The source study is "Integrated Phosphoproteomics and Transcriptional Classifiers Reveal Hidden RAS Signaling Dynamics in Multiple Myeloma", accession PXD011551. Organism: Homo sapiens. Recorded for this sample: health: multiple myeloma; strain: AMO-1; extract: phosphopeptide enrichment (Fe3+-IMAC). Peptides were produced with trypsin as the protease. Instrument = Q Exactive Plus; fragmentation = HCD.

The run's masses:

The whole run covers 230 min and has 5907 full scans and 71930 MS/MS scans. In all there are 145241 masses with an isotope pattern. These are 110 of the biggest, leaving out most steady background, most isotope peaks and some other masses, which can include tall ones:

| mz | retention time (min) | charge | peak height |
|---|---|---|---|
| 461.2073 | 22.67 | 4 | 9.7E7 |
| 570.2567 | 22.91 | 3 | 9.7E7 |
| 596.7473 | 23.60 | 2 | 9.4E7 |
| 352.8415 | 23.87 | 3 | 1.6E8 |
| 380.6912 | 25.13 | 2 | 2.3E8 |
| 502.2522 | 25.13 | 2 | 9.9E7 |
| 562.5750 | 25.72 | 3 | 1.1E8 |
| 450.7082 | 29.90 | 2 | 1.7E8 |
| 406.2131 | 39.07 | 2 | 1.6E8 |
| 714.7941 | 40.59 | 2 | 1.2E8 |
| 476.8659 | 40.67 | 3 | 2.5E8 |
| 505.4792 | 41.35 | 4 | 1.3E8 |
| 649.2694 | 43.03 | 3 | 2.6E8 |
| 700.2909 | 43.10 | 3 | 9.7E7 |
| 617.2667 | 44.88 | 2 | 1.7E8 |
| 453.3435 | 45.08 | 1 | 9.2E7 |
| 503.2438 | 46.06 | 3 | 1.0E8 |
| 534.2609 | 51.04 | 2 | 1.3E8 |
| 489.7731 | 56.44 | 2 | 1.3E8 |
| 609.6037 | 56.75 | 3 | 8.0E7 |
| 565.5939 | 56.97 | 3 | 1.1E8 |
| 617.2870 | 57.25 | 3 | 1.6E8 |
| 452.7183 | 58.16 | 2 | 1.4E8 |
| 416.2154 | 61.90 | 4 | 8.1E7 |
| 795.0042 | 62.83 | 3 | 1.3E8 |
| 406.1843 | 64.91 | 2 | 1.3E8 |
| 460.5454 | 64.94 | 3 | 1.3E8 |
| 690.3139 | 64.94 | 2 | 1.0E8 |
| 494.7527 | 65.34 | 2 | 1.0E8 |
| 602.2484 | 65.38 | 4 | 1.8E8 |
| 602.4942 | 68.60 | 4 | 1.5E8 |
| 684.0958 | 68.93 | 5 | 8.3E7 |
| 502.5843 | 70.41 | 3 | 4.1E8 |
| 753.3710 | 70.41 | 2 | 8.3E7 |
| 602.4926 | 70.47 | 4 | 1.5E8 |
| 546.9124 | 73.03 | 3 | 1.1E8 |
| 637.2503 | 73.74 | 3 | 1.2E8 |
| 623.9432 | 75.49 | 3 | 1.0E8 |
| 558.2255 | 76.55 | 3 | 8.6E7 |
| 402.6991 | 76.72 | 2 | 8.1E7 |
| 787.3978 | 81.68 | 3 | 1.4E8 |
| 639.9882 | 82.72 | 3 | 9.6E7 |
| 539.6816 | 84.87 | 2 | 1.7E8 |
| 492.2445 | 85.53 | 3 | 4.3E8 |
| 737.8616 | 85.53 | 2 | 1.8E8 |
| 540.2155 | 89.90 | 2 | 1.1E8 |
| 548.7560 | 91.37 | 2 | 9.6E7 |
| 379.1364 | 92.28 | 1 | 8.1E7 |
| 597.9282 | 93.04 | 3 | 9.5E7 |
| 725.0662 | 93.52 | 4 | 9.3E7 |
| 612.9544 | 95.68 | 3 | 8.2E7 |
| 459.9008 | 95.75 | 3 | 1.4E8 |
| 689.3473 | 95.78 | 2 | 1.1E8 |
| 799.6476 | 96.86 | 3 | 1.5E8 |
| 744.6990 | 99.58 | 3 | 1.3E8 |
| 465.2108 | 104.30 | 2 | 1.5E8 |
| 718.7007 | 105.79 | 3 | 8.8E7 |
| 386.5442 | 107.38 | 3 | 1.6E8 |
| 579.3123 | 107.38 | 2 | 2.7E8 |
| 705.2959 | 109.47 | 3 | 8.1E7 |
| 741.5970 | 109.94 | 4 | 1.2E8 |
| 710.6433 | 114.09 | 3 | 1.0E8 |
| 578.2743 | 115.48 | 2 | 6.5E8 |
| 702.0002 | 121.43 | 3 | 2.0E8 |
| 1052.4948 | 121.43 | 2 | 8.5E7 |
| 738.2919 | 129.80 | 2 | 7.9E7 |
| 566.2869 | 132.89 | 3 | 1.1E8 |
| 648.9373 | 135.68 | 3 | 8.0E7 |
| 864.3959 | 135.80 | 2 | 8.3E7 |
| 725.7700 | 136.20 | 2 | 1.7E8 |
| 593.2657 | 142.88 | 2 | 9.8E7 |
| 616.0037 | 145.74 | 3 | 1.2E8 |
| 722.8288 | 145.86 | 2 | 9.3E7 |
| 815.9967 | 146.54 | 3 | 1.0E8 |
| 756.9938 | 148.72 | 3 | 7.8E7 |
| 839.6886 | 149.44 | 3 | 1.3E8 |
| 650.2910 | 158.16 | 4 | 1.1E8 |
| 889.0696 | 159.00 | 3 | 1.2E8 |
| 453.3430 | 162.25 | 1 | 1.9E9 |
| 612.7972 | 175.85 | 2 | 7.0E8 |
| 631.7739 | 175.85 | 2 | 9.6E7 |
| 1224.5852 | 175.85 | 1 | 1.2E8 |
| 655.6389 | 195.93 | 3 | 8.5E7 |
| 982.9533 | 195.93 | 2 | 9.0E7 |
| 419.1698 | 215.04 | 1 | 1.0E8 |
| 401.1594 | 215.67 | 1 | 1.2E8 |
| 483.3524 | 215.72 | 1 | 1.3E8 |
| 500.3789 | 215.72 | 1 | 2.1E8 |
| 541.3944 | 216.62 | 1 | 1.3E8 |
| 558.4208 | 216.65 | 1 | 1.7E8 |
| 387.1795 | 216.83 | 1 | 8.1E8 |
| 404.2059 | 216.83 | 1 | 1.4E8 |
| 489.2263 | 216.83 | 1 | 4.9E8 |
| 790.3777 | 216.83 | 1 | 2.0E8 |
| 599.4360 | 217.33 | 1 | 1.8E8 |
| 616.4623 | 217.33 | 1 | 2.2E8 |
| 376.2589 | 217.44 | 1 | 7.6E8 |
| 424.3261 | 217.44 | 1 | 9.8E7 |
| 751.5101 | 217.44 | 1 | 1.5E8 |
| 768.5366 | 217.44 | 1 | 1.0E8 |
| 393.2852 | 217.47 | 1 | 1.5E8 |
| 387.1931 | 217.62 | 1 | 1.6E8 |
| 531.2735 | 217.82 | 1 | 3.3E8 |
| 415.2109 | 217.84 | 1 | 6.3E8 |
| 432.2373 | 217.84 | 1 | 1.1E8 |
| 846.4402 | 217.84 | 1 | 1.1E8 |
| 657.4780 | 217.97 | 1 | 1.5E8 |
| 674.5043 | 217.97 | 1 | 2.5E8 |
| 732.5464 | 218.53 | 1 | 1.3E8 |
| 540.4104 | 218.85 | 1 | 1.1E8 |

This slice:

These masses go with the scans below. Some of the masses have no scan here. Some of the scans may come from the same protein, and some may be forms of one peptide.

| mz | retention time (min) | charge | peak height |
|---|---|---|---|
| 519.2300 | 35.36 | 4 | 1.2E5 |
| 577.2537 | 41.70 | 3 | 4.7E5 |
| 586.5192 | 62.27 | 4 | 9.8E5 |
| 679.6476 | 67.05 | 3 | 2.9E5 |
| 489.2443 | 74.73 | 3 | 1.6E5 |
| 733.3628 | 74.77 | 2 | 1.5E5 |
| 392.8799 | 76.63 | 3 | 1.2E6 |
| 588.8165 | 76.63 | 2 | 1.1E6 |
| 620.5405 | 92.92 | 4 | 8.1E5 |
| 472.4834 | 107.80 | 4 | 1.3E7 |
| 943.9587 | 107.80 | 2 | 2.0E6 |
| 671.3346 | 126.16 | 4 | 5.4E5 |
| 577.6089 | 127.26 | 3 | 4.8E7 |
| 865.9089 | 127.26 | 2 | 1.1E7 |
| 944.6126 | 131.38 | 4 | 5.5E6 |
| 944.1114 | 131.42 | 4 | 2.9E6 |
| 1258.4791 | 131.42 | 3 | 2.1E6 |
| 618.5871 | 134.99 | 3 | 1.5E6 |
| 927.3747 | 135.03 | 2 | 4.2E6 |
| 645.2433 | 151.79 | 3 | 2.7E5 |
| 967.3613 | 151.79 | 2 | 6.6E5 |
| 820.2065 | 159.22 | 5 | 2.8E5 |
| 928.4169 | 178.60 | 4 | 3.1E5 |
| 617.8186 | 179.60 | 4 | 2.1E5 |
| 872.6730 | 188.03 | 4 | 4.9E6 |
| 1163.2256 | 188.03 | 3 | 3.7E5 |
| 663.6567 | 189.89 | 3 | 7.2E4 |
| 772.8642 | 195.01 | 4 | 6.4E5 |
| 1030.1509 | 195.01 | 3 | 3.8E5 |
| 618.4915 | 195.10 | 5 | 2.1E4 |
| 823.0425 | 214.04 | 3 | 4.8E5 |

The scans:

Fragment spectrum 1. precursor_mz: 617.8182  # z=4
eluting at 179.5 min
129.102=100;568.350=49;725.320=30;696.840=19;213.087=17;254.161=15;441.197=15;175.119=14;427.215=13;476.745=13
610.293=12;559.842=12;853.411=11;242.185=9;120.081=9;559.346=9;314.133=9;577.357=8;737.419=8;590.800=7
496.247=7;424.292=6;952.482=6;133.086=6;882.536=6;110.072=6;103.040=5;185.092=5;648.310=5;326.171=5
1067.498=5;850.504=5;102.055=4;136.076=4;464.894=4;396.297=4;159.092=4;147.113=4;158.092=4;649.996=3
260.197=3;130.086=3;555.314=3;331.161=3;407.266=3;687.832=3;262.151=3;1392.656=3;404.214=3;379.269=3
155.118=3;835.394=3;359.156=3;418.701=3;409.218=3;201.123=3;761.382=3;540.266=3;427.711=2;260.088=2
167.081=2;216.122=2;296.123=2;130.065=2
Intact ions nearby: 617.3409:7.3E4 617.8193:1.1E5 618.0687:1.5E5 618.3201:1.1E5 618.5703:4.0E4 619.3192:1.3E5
Marked peaks: 725.320 (y6+), 696.840 (y12++), 441.197 (internal PDLD), 175.119 (y1+), 427.215 (y7++), 476.745 (y8++), 610.293 (y5+), 853.411 (y7+), 242.185 (b2+), 120.081 (immonium F), 314.133 (internal PTD), 737.419 (b7-H3PO4+), 590.800 (y10++), 496.247 (y4+), 424.292 (b4-H3PO4+), 952.482 (y8+), 648.310 (y11++), 326.171 (internal PDL), 1067.498 (y9+), 850.504 (b8-H3PO4+), 464.894 (y12+++), 158.092 (y1-NH3+), 555.314 (internal PTDLK), 687.832 (y12-H2O++), 262.151 (y2+), 1392.656 (y12+), 835.394 (b7+), 418.701 (y7-NH3++), 409.218 (y3+), 540.266 (internal PDLDV), 296.123 (internal PTD-H2O)
Proposed sequence: KLS[Phospho]LPTDLKPDLDVKDNSFSR
Posterior probability: 0.85
Alternative assignments: KLSLPT[Phospho]DLKPDLDVKDNSFSR, probability 0.10
The site of the modification is ambiguous.

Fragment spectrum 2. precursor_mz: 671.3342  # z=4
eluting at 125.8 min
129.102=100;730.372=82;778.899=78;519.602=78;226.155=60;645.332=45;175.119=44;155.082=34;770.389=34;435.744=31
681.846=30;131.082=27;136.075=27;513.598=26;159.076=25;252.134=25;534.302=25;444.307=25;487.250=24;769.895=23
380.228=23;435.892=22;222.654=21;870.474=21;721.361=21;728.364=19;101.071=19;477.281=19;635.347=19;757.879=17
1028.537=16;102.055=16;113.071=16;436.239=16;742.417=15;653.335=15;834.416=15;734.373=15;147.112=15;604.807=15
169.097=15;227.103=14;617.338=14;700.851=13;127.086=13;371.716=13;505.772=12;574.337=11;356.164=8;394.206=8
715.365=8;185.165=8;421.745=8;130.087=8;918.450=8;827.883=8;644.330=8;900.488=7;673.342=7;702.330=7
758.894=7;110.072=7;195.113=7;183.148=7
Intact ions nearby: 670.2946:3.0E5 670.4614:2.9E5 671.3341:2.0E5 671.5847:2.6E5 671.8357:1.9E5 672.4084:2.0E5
Marked peaks: 730.372 (y14-H3PO4++), 778.899 (y15-H3PO4++), 175.119 (y1+), 681.846 (y13-H3PO4++), 131.082 (a2+), 159.076 (b2+), 252.134 (internal PPG), 444.307 (y3+), 380.228 (internal KPPG), 222.654 (y3++), 101.071 (immonium Q), 477.281 (internal PKPPG), 635.347 (b7+), 1028.537 (b11+), 653.335 (y12-H3PO4++), 604.807 (y11-H3PO4++), 617.338 (b7-H2O+), 505.772 (b11-H2O++), 394.206 (internal PPAQ), 715.365 (b8-NH3+), 827.883 (y15++), 900.488 (b10+), 702.330 (y12++)
Proposed sequence: GTPKPPGPPAQPPGPPNAS[Phospho]SNPDLRR
Posterior probability: 0.50
Alternative assignments: GTPKPPGPPAQPPGPPNASS[Phospho]NPDLRR, probability 0.35
The site of the modification is ambiguous.

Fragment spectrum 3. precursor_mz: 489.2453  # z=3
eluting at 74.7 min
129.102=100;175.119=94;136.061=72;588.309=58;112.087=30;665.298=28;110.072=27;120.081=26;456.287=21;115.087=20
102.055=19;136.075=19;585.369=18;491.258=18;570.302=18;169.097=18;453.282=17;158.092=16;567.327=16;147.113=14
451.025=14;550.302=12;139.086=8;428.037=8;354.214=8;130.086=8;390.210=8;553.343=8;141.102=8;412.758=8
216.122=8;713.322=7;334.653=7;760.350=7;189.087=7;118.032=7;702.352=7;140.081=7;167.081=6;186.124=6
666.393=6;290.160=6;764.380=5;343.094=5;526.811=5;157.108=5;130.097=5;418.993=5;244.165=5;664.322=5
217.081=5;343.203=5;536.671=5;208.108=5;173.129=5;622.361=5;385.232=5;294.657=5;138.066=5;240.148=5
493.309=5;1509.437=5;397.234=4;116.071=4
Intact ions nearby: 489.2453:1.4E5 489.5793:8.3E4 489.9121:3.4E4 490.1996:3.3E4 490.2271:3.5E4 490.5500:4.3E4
Marked peaks: 175.119 (y1+), 588.309 (y5+), 112.087 (immonium R-NH3), 665.298 (b6+), 491.258 (y4+), 570.302 (y5-H2O+), 169.097 (b2-NH3+), 453.282 (b5-H3PO4+), 158.092 (y1-NH3+), 567.327 (b6-H3PO4+), 354.214 (b4-H3PO4+), 390.210 (y3+), 702.352 (y6+), 186.124 (b2+), 666.393 (b7-H3PO4+), 157.108 (y1-H2O+), 294.657 (y5++)
Proposed sequence: KGS[Phospho]VVNVNPTNTR
Posterior probability: 0.99

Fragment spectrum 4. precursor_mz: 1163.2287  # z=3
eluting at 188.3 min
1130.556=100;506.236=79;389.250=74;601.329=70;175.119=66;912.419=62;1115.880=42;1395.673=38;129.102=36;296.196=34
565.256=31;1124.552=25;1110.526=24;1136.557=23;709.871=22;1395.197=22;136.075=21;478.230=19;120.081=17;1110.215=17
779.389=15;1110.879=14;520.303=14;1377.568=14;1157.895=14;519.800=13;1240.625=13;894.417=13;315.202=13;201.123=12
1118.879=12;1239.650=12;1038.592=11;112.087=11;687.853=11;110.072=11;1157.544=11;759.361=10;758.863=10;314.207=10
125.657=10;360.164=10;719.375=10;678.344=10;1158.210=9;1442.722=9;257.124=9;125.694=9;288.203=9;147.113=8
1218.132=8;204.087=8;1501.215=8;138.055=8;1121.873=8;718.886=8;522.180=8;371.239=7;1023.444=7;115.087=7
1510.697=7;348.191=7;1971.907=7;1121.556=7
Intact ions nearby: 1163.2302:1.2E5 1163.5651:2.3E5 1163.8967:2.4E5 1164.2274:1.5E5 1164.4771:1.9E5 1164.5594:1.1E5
Marked peaks: 1130.556 (p-H3PO4+++), 506.236 (b4+), 389.250 (y3+), 601.329 (y5+), 175.119 (y1+), 912.419 (b8+), 709.871 (y12-H3PO4++), 136.075 (immonium Y), 779.389 (b7-H2O+), 894.417 (b8-H2O+), 201.123 (internal SL), 112.087 (immonium R-NH3), 1157.544 (p-NH3+++), 759.361 (y12++ 13C), 758.863 (y12++), 1442.722 (y26-H3PO4++), 288.203 (y2+), 1501.215 (b27-H3PO4++), 371.239 (y3-H2O+)
Proposed sequence: [Acetyl]-SYGRPPPDVEGMTSLKVDNLTYRTS[Phospho]PDTLR
Posterior probability: 0.50
Alternative assignments: none of these, probability 0.50

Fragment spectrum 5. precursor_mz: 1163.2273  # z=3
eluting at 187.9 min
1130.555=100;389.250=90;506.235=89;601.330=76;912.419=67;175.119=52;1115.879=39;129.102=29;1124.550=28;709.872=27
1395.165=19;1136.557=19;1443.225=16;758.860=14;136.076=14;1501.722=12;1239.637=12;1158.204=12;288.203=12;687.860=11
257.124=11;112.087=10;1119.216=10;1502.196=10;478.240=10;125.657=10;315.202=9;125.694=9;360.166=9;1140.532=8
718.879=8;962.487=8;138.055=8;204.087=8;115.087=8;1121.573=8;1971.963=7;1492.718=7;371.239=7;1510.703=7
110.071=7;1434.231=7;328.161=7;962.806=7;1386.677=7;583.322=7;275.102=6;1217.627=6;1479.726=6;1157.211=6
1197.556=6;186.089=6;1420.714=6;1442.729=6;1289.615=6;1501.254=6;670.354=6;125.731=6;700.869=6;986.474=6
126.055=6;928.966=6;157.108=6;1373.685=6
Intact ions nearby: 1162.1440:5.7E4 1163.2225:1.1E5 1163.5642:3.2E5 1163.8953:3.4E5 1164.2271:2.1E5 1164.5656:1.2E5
Marked peaks: 1130.555 (p-H3PO4+++), 389.250 (y3+), 506.235 (b4+), 601.330 (y5+), 912.419 (b8+), 175.119 (y1+), 709.872 (y12-H3PO4++), 1443.225 (y26-H3PO4++ 13C), 758.860 (y12++), 136.076 (immonium Y), 1239.637 (y22-H3PO4++), 288.203 (y2+), 112.087 (immonium R-NH3), 478.240 (a4+), 1140.532 (b10+), 1971.963 (b18+), 371.239 (y3-H2O+), 583.322 (y5-H2O+), 275.102 (b2-H2O+), 1157.211 (p-H2O+++), 1197.556 (b11+), 1442.729 (y26-H3PO4++), 670.354 (y6-H3PO4+), 986.474 (b18++), 928.966 (b17++), 157.108 (y1-H2O+)
Proposed sequence: [Acetyl]-SYGRPPPDVEGMTSLKVDNLTYRTS[Phospho]PDTLR
Posterior probability: 0.85
Alternative assignments: none of these, probability 0.15

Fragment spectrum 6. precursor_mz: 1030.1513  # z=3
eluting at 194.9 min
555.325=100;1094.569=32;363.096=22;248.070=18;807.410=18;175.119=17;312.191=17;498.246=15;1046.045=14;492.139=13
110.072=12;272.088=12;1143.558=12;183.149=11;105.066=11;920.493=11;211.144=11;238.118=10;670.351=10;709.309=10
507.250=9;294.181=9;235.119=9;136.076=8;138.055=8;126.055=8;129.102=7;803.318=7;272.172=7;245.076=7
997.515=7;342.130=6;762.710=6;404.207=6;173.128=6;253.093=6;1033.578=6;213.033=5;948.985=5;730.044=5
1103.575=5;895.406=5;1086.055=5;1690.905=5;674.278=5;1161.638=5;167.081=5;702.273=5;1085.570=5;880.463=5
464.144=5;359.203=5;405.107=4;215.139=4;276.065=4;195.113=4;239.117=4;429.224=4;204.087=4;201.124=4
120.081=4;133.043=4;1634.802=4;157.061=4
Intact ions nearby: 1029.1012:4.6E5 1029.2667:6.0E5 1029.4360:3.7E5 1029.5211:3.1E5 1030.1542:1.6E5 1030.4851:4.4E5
Marked peaks: 555.325 (y5+), 1094.569 (y20-H3PO4++), 363.096 (b3+), 248.070 (b2+), 807.410 (y7+), 175.119 (y1+), 312.191 (internal PLT), 1046.045 (y19-H3PO4++), 492.139 (b4+), 110.072 (immonium H), 1143.558 (y20++), 183.149 (internal PL-CO), 920.493 (y8+), 211.144 (internal PL), 670.351 (y6+), 294.181 (internal PLT-H2O), 235.119 (internal PH), 803.318 (b7+), 272.172 (y2+), 245.076 (internal DE), 997.515 (y18-H3PO4++), 342.130 (internal DEP), 404.207 (y7++), 253.093 (internal HD), 1033.578 (y9+), 948.985 (y17-H3PO4++), 1690.905 (y15+), 674.278 (a6+), 1161.638 (y10+), 702.273 (b6+), 880.463 (y16-H3PO4++), 464.144 (a4+), 359.203 (y3+), 405.107 (internal C[Carbamidomethyl]DE), 215.139 (internal LT), 276.065 (internal C[Carbamidomethyl]D), 195.113 (internal PP), 429.224 (internal PPPH), 133.043 (immonium C(cam))
Proposed sequence: SC[Carbamidomethyl]DEPLTPPPHS[Phospho]PTSMLQLIHDPVSPR
Posterior probability: 0.90
Alternative assignments: SC[Carbamidomethyl]DEPLTPPPHSPTS[Phospho]MLQLIHDPVSPR, probability 0.05
The site of the modification is ambiguous.

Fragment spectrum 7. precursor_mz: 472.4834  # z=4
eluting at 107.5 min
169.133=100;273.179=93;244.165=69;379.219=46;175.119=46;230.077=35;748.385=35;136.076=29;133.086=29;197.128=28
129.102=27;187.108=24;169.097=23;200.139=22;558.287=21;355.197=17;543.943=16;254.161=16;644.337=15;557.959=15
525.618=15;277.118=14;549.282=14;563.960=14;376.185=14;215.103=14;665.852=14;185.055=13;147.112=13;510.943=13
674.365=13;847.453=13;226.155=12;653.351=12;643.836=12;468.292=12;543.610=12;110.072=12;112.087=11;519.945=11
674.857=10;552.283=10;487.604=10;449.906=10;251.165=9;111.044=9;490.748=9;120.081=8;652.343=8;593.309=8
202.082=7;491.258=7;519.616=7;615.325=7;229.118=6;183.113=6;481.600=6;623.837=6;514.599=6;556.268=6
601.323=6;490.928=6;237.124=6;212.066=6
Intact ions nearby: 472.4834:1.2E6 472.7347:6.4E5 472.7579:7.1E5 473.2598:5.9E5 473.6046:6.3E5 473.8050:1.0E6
Marked peaks: 273.179 (y4++), 379.219 (y6++), 175.119 (y1+), 136.076 (immonium Y), 187.108 (a2+), 215.103 (b2+), 674.365 (y11-H3PO4++), 112.087 (immonium R-NH3), 623.837 (y10-H3PO4++)
Proposed sequence: VDNLTYRTS[Phospho]PDTLRR
Posterior probability: 0.80
Alternative assignments: VDNLTYRT[Phospho]SPDTLRR, probability 0.10; none of these, probability 0.10
The site of the modification is ambiguous.

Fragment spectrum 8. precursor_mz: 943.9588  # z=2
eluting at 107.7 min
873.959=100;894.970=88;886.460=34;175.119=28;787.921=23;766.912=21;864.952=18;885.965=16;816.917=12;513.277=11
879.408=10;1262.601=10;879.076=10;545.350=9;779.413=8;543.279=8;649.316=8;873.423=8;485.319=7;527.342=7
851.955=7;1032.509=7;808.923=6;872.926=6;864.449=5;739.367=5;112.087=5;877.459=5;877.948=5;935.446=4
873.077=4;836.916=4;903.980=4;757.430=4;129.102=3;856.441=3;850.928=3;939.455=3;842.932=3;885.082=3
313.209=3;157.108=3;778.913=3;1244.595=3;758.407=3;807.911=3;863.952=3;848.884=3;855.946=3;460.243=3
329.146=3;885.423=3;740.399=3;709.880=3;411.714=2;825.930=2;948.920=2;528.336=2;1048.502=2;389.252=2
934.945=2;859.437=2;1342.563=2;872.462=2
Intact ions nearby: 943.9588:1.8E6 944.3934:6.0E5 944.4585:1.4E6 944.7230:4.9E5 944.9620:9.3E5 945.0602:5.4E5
Marked peaks: 894.970 (p-H3PO4++), 175.119 (y1+), 787.921 (y13-H3PO4++), 545.350 (y4+), 543.279 (b5+), 527.342 (y4-H2O+), 1032.509 (b9-H3PO4+), 112.087 (immonium R-NH3), 935.446 (p-NH3++), 836.916 (y13++), 757.430 (y6+), 313.209 (y2-H2O+), 157.108 (y1-H2O+), 1244.595 (b11-H3PO4+), 807.911 (b14-H3PO4++), 329.146 (b3+), 885.423 (y14-H2O++), 740.399 (y6-NH3+), 934.945 (p-H2O++), 1342.563 (b11+)
Proposed sequence: VDNLTYRTS[Phospho]PDTLRR
Posterior probability: 0.80
Alternative assignments: VDNLTYRT[Phospho]SPDTLRR, probability 0.10
The site of the modification is ambiguous.

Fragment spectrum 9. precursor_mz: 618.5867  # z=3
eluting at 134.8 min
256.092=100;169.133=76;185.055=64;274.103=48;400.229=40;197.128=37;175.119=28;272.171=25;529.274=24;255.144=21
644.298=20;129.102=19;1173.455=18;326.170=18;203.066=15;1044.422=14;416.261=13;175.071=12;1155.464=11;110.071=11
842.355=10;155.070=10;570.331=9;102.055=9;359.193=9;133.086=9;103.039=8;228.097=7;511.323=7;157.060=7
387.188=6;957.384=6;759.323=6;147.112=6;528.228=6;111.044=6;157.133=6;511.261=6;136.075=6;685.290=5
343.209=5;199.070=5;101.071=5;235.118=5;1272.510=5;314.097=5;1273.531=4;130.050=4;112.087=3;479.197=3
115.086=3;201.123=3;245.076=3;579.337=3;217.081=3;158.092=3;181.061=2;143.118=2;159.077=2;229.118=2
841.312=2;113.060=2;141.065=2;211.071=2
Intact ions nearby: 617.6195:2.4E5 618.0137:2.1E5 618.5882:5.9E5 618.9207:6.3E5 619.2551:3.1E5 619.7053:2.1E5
Marked peaks: 256.092 (b3-H2O+), 169.133 (internal PV-CO), 185.055 (b2-H2O+), 274.103 (b3+), 400.229 (y4+), 197.128 (internal PV), 175.119 (y1+), 272.171 (y2+), 529.274 (y5+), 255.144 (y2-NH3+), 644.298 (y6+), 1173.455 (y11-H3PO4+), 326.170 (internal PVE), 203.066 (b2+), 1044.422 (y10-H3PO4+), 175.071 (a2+), 842.355 (y8-H3PO4+), 102.055 (immonium E), 359.193 (a4+), 387.188 (b4+), 957.384 (y9-H3PO4+), 759.323 (y7+), 528.228 (internal PVESD), 511.261 (y5-H2O+), 685.290 (y13-H3PO4++), 343.209 (y3+), 199.070 (internal ES-H2O), 112.087 (immonium R-NH3), 479.197 (y9-H3PO4++), 201.123 (internal VE-CO), 245.076 (internal DE), 217.081 (internal ES), 158.092 (y1-NH3+), 159.077 (internal SA), 229.118 (internal VE), 141.065 (internal SA-H2O)
Proposed sequence: DSAIPVESDT[Phospho]DDEGAPR
Posterior probability: 0.98

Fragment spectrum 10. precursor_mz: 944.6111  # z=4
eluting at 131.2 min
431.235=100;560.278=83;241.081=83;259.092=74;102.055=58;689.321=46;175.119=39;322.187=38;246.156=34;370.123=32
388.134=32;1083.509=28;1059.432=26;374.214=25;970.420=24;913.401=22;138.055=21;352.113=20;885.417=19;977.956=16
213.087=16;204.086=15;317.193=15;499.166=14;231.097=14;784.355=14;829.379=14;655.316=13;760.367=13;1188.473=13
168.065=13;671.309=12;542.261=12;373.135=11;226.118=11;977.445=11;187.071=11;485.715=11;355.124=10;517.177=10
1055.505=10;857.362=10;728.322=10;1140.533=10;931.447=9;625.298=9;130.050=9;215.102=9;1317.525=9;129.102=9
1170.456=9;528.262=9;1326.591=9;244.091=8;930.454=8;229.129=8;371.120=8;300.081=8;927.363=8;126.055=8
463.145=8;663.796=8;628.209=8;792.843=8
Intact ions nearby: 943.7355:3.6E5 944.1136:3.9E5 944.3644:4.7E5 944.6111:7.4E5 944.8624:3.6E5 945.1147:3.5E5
Marked peaks: 431.235 (y5+), 560.278 (y6+), 241.081 (internal EE-H2O), 259.092 (internal EE), 102.055 (immonium E), 689.321 (y7+), 175.119 (y1+), 246.156 (y2+), 370.123 (internal EEE-H2O), 388.134 (internal EEE), 1083.509 (b10+), 1059.432 (y11-H3PO4+), 374.214 (y4+), 970.420 (b9+), 913.401 (b8+), 317.193 (y3+), 231.097 (internal EE-CO), 784.355 (b7+), 829.379 (y9-H3PO4+), 655.316 (b6+), 760.367 (y8+), 1188.473 (y12-H3PO4+), 671.309 (y7-H2O+), 542.261 (b10++), 373.135 (internal GGEE), 226.118 (internal PQ), 187.071 (internal EG), 485.715 (b9++), 517.177 (internal EEEE), 1055.505 (a10+), 857.362 (b16++), 728.322 (b14++), 1140.533 (b11+), 1317.525 (y13-H3PO4+), 1326.591 (b13+), 244.091 (internal GGE), 229.129 (y2-NH3+), 927.363 (y9+), 663.796 (b13++), 792.843 (b15++)
Proposed sequence: TPQRGDEEGLGGEEEEEEEEEEEDDS[Phospho]AEEGGAAR as its M+2 isotope
Posterior probability: 0.99

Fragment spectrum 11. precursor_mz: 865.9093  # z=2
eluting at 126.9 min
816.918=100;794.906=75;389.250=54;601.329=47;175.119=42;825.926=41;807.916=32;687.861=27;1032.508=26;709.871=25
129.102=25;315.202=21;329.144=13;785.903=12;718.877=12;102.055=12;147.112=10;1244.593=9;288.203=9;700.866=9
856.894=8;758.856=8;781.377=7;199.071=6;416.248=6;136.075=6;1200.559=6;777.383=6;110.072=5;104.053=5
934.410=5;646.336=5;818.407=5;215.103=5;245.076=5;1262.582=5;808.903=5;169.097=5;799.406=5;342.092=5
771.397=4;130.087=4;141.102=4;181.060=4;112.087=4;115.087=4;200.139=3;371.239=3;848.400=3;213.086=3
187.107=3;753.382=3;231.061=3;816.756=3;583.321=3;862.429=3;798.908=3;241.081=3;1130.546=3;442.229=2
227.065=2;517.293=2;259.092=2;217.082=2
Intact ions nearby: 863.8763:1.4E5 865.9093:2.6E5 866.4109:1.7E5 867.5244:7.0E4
Against scan 5, this peptide measures about 1756.86 Da lighter. The peaks in common include that scan's y1+, y2+, y3+, y5+ and y12++. Shifted by that mass: that scan's b18+ to 215.103 (b2+ here).
Marked peaks: 816.918 (p-H3PO4++), 389.250 (y3+), 601.329 (y5+), 175.119 (y1+), 1032.508 (b9-H3PO4+), 709.871 (y12-H3PO4++), 329.144 (b3+), 1244.593 (b11-H3PO4+), 288.203 (y2+), 758.856 (y12++), 199.071 (internal DT-H2O), 136.075 (immonium Y), 215.103 (b2+), 771.397 (y7-H3PO4+), 112.087 (immonium R-NH3), 371.239 (y3-H2O+), 213.086 (internal PD), 187.107 (a2+), 583.321 (y5-H2O+), 442.229 (b4+), 217.082 (internal DT)
Proposed sequence: VDNLTYRTS[Phospho]PDTLR
Posterior probability: 0.95

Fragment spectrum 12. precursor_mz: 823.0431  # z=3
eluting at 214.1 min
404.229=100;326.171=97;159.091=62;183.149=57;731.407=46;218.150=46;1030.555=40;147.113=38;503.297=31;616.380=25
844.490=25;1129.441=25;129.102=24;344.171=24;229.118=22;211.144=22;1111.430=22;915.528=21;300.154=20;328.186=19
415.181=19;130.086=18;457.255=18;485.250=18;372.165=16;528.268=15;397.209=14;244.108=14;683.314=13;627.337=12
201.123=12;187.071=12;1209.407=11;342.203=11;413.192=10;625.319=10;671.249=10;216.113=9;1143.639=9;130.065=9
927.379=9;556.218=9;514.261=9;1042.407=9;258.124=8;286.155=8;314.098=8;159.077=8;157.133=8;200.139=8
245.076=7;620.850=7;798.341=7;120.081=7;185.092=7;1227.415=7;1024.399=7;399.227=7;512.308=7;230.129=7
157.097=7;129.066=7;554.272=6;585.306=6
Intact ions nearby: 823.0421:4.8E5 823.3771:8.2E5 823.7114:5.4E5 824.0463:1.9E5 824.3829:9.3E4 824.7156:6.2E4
Marked peaks: 404.229 (y3+), 326.171 (internal PLD), 159.091 (immonium W), 183.149 (internal PL-CO), 731.407 (y6+), 218.150 (y2+), 1030.555 (y9+), 147.113 (y1+), 503.297 (y4+), 616.380 (y5+), 844.490 (y7+), 1129.441 (b11-H3PO4+), 129.102 (y1-H2O+), 344.171 (a4+), 229.118 (internal LD), 211.144 (internal PL), 915.528 (y8+), 300.154 (internal LDA), 328.186 (internal DLV), 415.181 (internal DALD), 130.086 (y1-NH3+), 457.255 (a5+), 485.250 (b5+), 372.165 (b4+), 397.209 (internal PLDA), 244.108 (internal GW), 683.314 (b7-H3PO4+), 201.123 (y2-NH3+), 187.071 (internal DA), 1209.407 (b11-H2O+), 342.203 (internal LDL), 625.319 (internal PLDALD), 216.113 (internal GW-CO), 1143.639 (y10+), 927.379 (b9-H3PO4+), 1042.407 (b10-H3PO4+), 258.124 (internal WA), 286.155 (internal VW), 159.077 (internal DA-CO), 200.139 (y2-H2O+), 245.076 (internal ED), 620.850 (y11++), 798.341 (b8-H3PO4+), 185.092 (internal SP), 1227.415 (b11+), 230.129 (internal WA-CO), 157.097 (internal SP-CO), 129.066 (b2+), 554.272 (b6-H3PO4+)
Proposed sequence: GAGWLS[Phospho]EDEDSPLDALDLVWAK
Posterior probability: 0.95
Alternative assignments: GAGWLSEDEDS[Phospho]PLDALDLVWAK, probability 0.05
The site of the modification is ambiguous.

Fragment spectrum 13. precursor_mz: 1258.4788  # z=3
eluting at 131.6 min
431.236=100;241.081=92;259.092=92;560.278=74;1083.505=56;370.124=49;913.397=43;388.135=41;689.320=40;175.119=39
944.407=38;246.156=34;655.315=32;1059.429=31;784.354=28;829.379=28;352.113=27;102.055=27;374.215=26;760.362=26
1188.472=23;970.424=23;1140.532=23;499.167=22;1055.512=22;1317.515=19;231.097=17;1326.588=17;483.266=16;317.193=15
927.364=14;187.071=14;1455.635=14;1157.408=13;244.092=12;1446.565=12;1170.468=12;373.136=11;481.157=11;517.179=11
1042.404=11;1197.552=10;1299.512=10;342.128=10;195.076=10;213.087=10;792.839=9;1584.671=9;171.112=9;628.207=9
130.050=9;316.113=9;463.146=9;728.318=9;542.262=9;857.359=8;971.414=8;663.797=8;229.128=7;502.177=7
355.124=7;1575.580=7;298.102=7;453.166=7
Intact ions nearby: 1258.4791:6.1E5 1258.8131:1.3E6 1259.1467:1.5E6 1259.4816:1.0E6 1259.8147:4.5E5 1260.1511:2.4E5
Marked peaks: 431.236 (y5+), 241.081 (internal EE-H2O), 259.092 (internal EE), 560.278 (y6+), 1083.505 (b10+), 370.124 (internal EEE-H2O), 913.397 (b8+), 388.135 (internal EEE), 689.320 (y7+), 175.119 (y1+), 944.407 (y10-H3PO4+), 246.156 (y2+), 655.315 (b6+), 1059.429 (y11-H3PO4+), 784.354 (b7+), 829.379 (y9-H3PO4+), 102.055 (immonium E), 374.215 (y4+), 760.362 (y8+), 1188.472 (y12-H3PO4+), 970.424 (b9+), 1140.532 (b11+), 1055.512 (a10+), 1317.515 (y13-H3PO4+), 231.097 (internal EE-CO), 1326.588 (b13+), 483.266 (b4+), 317.193 (y3+), 927.364 (y9+), 187.071 (internal EG), 1455.635 (b14+), 1157.408 (y11+), 244.092 (internal GGE), 1446.565 (y14-H3PO4+), 373.136 (internal GGEE), 517.179 (internal EEEE), 1197.552 (b12+), 792.839 (b15++), 1584.671 (b15+), 171.112 (a2+), 316.113 (internal EEG), 728.318 (b14++), 542.262 (b10++), 857.359 (b16++), 663.797 (b13++), 229.128 (y2-NH3+), 298.102 (internal EEG-H2O)
Proposed sequence: TPQRGDEEGLGGEEEEEEEEEEEDDS[Phospho]AEEGGAAR
Posterior probability: 0.99

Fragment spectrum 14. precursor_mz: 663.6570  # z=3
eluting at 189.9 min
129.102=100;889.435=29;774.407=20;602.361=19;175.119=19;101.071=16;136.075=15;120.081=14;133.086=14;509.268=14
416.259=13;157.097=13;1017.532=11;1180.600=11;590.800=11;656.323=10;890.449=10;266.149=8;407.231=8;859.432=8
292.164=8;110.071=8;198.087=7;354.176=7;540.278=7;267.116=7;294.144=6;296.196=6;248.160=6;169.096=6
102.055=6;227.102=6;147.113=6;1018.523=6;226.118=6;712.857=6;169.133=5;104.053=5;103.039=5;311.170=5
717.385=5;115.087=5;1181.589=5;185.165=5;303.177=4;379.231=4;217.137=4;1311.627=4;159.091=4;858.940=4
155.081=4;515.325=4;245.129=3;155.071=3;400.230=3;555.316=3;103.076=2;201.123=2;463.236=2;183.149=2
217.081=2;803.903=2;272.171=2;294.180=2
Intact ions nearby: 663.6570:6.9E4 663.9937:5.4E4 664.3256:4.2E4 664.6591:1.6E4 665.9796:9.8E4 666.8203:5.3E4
Marked peaks: 129.102 (a2+), 889.435 (y8+), 774.407 (y7+), 602.361 (y5+), 175.119 (y1+), 101.071 (immonium Q), 136.075 (immonium Y), 509.268 (y9++), 416.259 (y3+), 157.097 (b2+), 1017.532 (y9+), 1180.600 (y10+), 590.800 (y10++), 656.323 (y11++), 292.164 (internal YK), 354.176 (b4-H3PO4+), 712.857 (y12++), 104.053 (immonium M), 717.385 (y6+), 303.177 (y2+), 217.137 (internal LM-CO), 1311.627 (y11+), 858.940 (b16-H3PO4++), 515.325 (y4+), 245.129 (internal LM), 803.903 (y14-H3PO4++)
Proposed sequence: GVQS[Phospho]LLMYKDGDSVLQR
Posterior probability: 0.99

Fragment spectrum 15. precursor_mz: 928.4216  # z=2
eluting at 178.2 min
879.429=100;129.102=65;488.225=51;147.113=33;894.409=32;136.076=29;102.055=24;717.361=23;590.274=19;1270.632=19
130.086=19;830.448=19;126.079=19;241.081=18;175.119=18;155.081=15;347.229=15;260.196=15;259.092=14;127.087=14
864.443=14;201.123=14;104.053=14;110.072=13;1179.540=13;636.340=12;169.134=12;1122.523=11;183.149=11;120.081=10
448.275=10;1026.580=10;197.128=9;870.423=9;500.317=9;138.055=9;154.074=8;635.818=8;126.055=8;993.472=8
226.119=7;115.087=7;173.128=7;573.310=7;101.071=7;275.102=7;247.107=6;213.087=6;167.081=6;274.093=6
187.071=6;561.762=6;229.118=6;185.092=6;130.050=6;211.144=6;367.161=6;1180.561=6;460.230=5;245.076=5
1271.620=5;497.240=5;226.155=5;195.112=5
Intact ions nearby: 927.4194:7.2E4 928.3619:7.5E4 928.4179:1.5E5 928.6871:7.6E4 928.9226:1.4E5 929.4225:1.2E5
Marked peaks: 879.429 (p-H3PO4++), 129.102 (y1-H2O+), 488.225 (b4-H3PO4+), 147.113 (y1+), 894.409 (b8-H3PO4+), 136.076 (immonium Y), 102.055 (immonium E), 590.274 (b11-H3PO4++), 1270.632 (y12+), 130.086 (y1-NH3+), 347.229 (y3+), 260.196 (y2+), 864.443 (y8+), 201.123 (internal SL), 104.053 (immonium M), 1179.540 (b11-H3PO4+), 636.340 (y6+), 1122.523 (b10-H3PO4+), 448.275 (y4+), 635.818 (y12++), 993.472 (b9-H3PO4+), 173.128 (internal SL-CO), 275.102 (b2-H3PO4+), 213.087 (internal PD), 187.071 (internal EG), 561.762 (b10-H3PO4++), 229.118 (internal VE), 185.092 (internal PD-CO), 497.240 (b9-H3PO4++), 195.112 (internal PP)
Proposed sequence: [Acetyl]-S[Phospho]YGRPPPDVEGMTSLK
Posterior probability: 0.99

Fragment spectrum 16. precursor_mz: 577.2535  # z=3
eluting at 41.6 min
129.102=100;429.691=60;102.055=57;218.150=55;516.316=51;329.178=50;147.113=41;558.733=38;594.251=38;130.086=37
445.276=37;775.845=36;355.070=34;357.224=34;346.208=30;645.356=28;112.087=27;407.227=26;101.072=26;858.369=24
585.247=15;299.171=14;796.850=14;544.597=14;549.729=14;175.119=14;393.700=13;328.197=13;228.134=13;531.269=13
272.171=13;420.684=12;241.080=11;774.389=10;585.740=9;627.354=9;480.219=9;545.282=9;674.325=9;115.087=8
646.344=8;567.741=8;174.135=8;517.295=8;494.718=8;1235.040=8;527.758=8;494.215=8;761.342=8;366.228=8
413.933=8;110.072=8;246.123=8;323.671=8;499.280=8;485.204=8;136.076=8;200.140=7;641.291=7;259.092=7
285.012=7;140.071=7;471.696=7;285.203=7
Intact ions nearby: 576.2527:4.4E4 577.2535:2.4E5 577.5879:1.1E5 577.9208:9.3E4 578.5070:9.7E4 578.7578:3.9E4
Marked peaks: 129.102 (y1-H2O+), 429.691 (b7-H3PO4++), 102.055 (immonium E), 218.150 (y2+), 516.316 (y5+), 329.178 (y3-NH3+), 147.113 (y1+), 558.733 (b9-H3PO4++), 594.251 (b10-H3PO4++), 130.086 (y1-NH3+), 445.276 (y4+), 346.208 (y3+), 645.356 (y6+), 112.087 (immonium R-NH3), 101.072 (immonium Q), 858.369 (b7-H3PO4+), 299.171 (internal AVQ), 544.597 (p-H3PO4+++), 328.197 (y3-H2O+), 228.134 (internal VQ), 241.080 (internal EE-H2O), 774.389 (y7+), 627.354 (y6-H2O+), 545.282 (b4+), 674.325 (b5+), 494.718 (b8-H3PO4++ 13C), 494.215 (b8-H3PO4++), 499.280 (y5-NH3+), 200.140 (y2-H2O+), 259.092 (internal EE), 285.203 (b2+)
Proposed sequence: RKMEES[Phospho]DEEAVQAK
Posterior probability: 0.99

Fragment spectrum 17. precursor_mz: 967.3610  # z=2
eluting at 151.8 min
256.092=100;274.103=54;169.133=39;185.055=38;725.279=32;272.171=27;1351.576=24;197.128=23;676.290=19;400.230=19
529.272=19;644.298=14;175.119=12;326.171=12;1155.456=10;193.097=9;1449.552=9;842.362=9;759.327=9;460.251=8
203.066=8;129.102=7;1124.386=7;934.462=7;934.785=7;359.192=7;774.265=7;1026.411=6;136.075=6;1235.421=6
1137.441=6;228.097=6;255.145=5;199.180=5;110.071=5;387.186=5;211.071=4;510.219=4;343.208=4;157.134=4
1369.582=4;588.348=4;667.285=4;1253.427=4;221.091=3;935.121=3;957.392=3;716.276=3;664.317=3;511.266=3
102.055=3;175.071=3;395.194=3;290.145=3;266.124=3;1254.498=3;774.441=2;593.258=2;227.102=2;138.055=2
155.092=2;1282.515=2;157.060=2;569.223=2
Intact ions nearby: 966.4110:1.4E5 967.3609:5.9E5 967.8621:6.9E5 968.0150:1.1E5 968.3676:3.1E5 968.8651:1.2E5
Against scan 9, the neutral mass is about 79.97 Da heavier. Recurring here: scan 9's b4+, y1+, y2+, y3+, y4+, y5+, y6+ and y7+.
Marked peaks: 256.092 (b3-H2O+), 274.103 (b3+), 169.133 (internal PV-CO), 185.055 (b2-H2O+), 725.279 (y13-H3PO4++), 272.171 (y2+), 197.128 (internal PV), 400.230 (y4+), 529.272 (y5+), 644.298 (y6+), 175.119 (y1+), 326.171 (internal PVE), 1449.552 (y13-H3PO4+), 842.362 (y8-H3PO4+), 759.327 (y7+), 203.066 (b2+), 1124.386 (y10-H3PO4+), 359.192 (a4+), 774.265 (y13++), 255.145 (y2-NH3+), 387.186 (b4+), 343.208 (y3+), 1253.427 (y11-H3PO4+), 957.392 (y9-H3PO4+), 511.266 (y5-H2O+), 102.055 (immonium E), 175.071 (a2+)
Proposed sequence: DSAIPVES[Phospho]DT[Phospho]DDEGAPR
Posterior probability: 0.99

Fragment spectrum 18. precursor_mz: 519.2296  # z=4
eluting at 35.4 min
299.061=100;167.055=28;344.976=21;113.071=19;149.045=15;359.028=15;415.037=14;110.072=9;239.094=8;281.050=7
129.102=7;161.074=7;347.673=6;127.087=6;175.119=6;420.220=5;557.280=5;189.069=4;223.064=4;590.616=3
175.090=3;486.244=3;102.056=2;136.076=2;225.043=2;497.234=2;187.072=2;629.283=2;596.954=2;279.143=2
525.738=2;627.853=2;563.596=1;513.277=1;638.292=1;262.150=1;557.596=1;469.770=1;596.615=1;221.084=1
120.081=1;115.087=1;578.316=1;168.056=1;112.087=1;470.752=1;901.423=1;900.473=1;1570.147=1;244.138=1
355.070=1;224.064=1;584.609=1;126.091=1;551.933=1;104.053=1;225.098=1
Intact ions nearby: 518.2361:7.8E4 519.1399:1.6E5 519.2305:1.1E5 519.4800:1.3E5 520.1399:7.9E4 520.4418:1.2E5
Marked peaks: 110.072 (immonium H), 161.074 (a2+), 347.673 (y6++), 175.119 (y1+), 420.220 (y4+), 557.280 (y5+), 189.069 (b2+), 497.234 (y9++), 629.283 (y18+++), 279.143 (y5++), 525.738 (y10++), 638.292 (y13++), 262.150 (y2+), 112.087 (immonium R-NH3), 244.138 (y2-H2O+), 104.053 (immonium M)
Proposed sequence: GMVTRSS[Phospho]PGAGPSDHHSASR
Posterior probability: 0.70
Alternative assignments: GMVTRS[Phospho]SPGAGPSDHHSASR, probability 0.10; GMVT[Phospho]RSSPGAGPSDHHSASR, probability 0.05
The site of the modification is ambiguous.

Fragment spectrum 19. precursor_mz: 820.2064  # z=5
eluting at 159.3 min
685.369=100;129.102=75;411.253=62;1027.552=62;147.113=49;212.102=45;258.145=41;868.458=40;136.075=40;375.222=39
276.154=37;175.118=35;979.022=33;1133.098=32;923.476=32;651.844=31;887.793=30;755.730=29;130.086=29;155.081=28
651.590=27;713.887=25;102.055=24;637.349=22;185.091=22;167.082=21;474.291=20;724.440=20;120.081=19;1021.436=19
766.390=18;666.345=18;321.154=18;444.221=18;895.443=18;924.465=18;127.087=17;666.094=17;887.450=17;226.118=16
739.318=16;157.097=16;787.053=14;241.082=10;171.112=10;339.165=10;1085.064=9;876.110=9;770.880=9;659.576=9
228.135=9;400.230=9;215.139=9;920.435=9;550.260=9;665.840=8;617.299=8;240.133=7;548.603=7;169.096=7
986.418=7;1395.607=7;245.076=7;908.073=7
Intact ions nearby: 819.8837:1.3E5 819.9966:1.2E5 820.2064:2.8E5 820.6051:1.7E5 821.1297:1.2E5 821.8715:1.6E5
Marked peaks: 685.369 (y18+++), 411.253 (y7++), 1027.552 (y18++), 212.102 (internal GPG), 868.458 (y24+++), 175.118 (y1+), 979.022 (y17++), 1133.098 (y20++), 923.476 (b9-H3PO4+), 755.730 (y20+++), 102.055 (immonium E), 724.440 (y6+), 1021.436 (b9+), 666.345 (y12-NH3++ 13C), 887.450 (y25+++), 339.165 (internal PGPS), 228.135 (b3+), 400.230 (y3+), 550.260 (internal PGPSPN), 665.840 (y12-NH3++)
Proposed sequence: GAVIRQNS[Phospho]DPTSEGPGPSPNPPAWVRPDNEAPPKVPQR as its M+2 isotope
Posterior probability: 0.80
Alternative assignments: none of these, probability 0.20

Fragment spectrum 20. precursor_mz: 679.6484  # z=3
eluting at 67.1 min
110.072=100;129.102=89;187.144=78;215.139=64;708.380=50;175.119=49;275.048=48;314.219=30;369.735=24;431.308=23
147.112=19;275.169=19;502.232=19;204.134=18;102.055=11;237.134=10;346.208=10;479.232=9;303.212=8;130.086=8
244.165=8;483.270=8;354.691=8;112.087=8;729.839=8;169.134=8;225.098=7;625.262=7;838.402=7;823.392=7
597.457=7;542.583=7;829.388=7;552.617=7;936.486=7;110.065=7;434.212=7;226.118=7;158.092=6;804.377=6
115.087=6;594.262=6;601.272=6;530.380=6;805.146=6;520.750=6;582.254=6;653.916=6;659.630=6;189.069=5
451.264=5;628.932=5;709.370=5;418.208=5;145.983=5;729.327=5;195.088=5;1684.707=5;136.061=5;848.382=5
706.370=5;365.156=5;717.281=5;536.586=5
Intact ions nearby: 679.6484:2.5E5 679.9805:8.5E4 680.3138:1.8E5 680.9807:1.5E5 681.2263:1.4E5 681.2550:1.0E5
Marked peaks: 110.072 (immonium H), 129.102 (y1-H2O+), 187.144 (a2+), 215.139 (b2+), 708.380 (y7+), 147.112 (y1+), 275.169 (y3+), 502.232 (b10-H3PO4++), 204.134 (y2+), 237.134 (internal VH), 346.208 (y4+), 130.086 (y1-NH3+), 483.270 (y5+), 354.691 (y7++), 936.486 (y9+), 434.212 (internal PQHA), 226.118 (internal PQ), 451.264 (b4+), 195.088 (internal GH)
Proposed sequence: TLVHS[Phospho]SSDGHIDPQHAAGK
Posterior probability: 0.50
Alternative assignments: TLVHSSS[Phospho]DGHIDPQHAAGK, probability 0.25; TLVHSS[Phospho]SDGHIDPQHAAGK, probability 0.25
The site of the modification is ambiguous.

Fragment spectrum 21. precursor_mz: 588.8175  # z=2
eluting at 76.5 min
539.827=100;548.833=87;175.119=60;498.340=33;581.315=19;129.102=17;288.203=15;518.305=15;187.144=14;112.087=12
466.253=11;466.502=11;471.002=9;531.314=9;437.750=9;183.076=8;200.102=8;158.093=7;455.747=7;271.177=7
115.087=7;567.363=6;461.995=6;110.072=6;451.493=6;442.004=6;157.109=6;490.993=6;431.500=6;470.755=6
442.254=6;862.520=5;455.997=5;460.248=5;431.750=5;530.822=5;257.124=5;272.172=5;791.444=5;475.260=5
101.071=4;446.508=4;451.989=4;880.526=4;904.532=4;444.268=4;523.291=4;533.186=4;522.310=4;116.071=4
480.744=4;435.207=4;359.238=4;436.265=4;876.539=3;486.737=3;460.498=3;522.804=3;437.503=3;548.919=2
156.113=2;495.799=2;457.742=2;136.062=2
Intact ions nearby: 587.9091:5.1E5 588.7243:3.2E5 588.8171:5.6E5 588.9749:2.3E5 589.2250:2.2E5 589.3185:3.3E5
Marked peaks: 539.827 (p-H3PO4++), 175.119 (y1+), 498.340 (y4+), 581.315 (b6-H3PO4+), 288.203 (y2+), 112.087 (immonium R-NH3), 183.076 (b2-NH3+), 200.102 (b2+), 158.093 (y1-NH3+), 271.177 (y2-NH3+), 567.363 (y5-H3PO4+), 157.109 (y1-H2O+), 257.124 (b3+), 101.071 (immonium Q), 904.532 (b9-H3PO4+)
Proposed sequence: AQGVRS[Phospho]PLLR
Posterior probability: 0.99

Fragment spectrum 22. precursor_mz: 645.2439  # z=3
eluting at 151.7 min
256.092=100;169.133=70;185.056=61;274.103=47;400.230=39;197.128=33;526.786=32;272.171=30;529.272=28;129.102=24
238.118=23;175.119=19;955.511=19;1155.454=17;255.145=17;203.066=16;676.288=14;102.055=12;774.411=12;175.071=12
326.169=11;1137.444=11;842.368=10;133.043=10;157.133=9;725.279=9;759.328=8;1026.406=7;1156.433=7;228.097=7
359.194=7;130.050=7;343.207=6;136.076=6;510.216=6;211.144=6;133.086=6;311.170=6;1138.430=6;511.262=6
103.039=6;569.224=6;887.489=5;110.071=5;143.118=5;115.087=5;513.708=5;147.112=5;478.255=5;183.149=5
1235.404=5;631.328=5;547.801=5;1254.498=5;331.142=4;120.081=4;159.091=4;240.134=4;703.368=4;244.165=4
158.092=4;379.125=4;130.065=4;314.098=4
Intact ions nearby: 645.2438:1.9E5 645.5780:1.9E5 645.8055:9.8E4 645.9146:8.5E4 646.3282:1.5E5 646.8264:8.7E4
Same neutral mass as scan 17, in a different charge state and at about the same time. Recurring here: that scan's b2+, b3+, y1+, y2+, y3+, y4+, y5+ and y7+.
Marked peaks: 256.092 (b3-H2O+), 169.133 (internal PV-CO), 185.056 (b2-H2O+), 274.103 (b3+), 400.230 (y4+), 197.128 (internal PV), 272.171 (y2+), 529.272 (y5+), 175.119 (y1+), 255.145 (y2-NH3+), 203.066 (b2+), 102.055 (immonium E), 175.071 (a2+), 326.169 (internal PVE), 842.368 (y8-H3PO4+), 725.279 (y13-H3PO4++), 759.328 (y7+), 343.207 (y3+), 211.144 (internal IP), 511.262 (y5-H2O+), 183.149 (internal IP-CO), 158.092 (y1-NH3+)
Proposed sequence: DSAIPVES[Phospho]DT[Phospho]DDEGAPR
Posterior probability: 0.99
Probably mixed in: GLC[Carbamidomethyl]AIAQAESLR/2 at m/z 644.84, with 331.142 (b3+), 703.368 (y6+), 774.411 (y7+), 887.489 (y8+)

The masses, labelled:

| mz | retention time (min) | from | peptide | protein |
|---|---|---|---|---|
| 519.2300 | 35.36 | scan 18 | GMVTRSS[Phospho]PGAGPSDHHSASR (site uncertain) | KDM2A |
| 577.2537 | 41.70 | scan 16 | RKMEES[Phospho]DEEAVQAK | KDM2A |
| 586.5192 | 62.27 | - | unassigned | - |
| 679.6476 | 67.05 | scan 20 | TLVHS[Phospho]SSDGHIDPQHAAGK (site uncertain) | TAB3 |
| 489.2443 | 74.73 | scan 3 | KGS[Phospho]VVNVNPTNTR | MINK1 (or a close relative) |
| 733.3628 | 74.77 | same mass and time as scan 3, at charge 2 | KGS[Phospho]VVNVNPTNTR | MINK1 (or a close relative) |
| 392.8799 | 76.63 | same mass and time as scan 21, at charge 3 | AQGVRS[Phospho]PLLR | TBC1D4 |
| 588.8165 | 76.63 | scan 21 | AQGVRS[Phospho]PLLR | TBC1D4 |
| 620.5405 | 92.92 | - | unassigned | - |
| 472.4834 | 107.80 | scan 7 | VDNLTYRTS[Phospho]PDTLRR (site uncertain) | SRSF2 |
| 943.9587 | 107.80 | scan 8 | VDNLTYRTS[Phospho]PDTLRR (site uncertain) | SRSF2 |
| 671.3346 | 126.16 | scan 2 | GTPKPPGPPAQPPGPPNAS[Phospho]SNPDLRR (site uncertain) | MINK1 |
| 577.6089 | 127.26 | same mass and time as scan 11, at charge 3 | VDNLTYRTS[Phospho]PDTLR | SRSF2 |
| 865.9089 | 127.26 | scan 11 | VDNLTYRTS[Phospho]PDTLR | SRSF2 |
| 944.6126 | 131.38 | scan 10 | TPQRGDEEGLGGEEEEEEEEEEEDDS[Phospho]AEEGGAAR as its M+2 isotope | KDM2A |
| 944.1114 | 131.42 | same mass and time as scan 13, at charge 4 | TPQRGDEEGLGGEEEEEEEEEEEDDS[Phospho]AEEGGAAR | KDM2A |
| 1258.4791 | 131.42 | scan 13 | TPQRGDEEGLGGEEEEEEEEEEEDDS[Phospho]AEEGGAAR | KDM2A |
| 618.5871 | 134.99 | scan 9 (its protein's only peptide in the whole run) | DSAIPVESDT[Phospho]DDEGAPR | NMD3 (rests on one peptide) |
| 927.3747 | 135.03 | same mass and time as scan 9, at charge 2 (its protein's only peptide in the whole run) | DSAIPVESDT[Phospho]DDEGAPR | NMD3 (rests on one peptide) |
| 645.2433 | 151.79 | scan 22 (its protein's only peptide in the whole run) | DSAIPVES[Phospho]DT[Phospho]DDEGAPR | NMD3 (rests on one peptide) |
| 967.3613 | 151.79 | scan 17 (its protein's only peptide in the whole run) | DSAIPVES[Phospho]DT[Phospho]DDEGAPR | NMD3 (rests on one peptide) |
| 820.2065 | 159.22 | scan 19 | GAVIRQNS[Phospho]DPTSEGPGPSPNPPAWVRPDNEAPPKVPQR as its M+2 isotope (uncertain) | MINK1, if the peptide is right |
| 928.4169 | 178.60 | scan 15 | [Acetyl]-S[Phospho]YGRPPPDVEGMTSLK | SRSF2 |
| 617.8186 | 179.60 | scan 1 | KLS[Phospho]LPTDLKPDLDVKDNSFSR (site uncertain) | STXBP5 |
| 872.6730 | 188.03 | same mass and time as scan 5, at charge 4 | [Acetyl]-SYGRPPPDVEGMTSLKVDNLTYRTS[Phospho]PDTLR | SRSF2 |
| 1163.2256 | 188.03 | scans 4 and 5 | [Acetyl]-SYGRPPPDVEGMTSLKVDNLTYRTS[Phospho]PDTLR | SRSF2 |
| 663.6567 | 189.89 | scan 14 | GVQS[Phospho]LLMYKDGDSVLQR | DENND1C |
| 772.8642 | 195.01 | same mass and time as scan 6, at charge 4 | SC[Carbamidomethyl]DEPLTPPPHS[Phospho]PTSMLQLIHDPVSPR (site uncertain) | KDM2A |
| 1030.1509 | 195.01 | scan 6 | SC[Carbamidomethyl]DEPLTPPPHS[Phospho]PTSMLQLIHDPVSPR (site uncertain) | KDM2A |
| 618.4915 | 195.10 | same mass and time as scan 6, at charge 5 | SC[Carbamidomethyl]DEPLTPPPHS[Phospho]PTSMLQLIHDPVSPR (site uncertain) | KDM2A |
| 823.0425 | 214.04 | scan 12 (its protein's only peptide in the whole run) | GAGWLS[Phospho]EDEDSPLDALDLVWAK (site uncertain) | BRPF1 (rests on one peptide) |

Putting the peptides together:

- Scans 2 and 3: 2 peptides of Misshapen-like kinase 1 (MINK1, Q8N4C8). These scans cover residues 714-739 and 991-1003 of its 1332 residues. 1 of the peptides could also come from a close relative. Scan 19 may belong here too.
- Scans 5, 7, 8, 11 and 15: 4 peptides of Serine/arginine-rich splicing factor 2 (SRSF2, Q01130). These scans cover residues 2-32 of its 221 residues. Scan 4 may belong here too.
- Scans 6, 10, 13, 16 and 18: 4 peptides of Lysine-specific demethylase 2A (KDM2A, Q9Y2K7). These scans cover residues 687-700, 707-753 and 844-877 of its 1162 residues.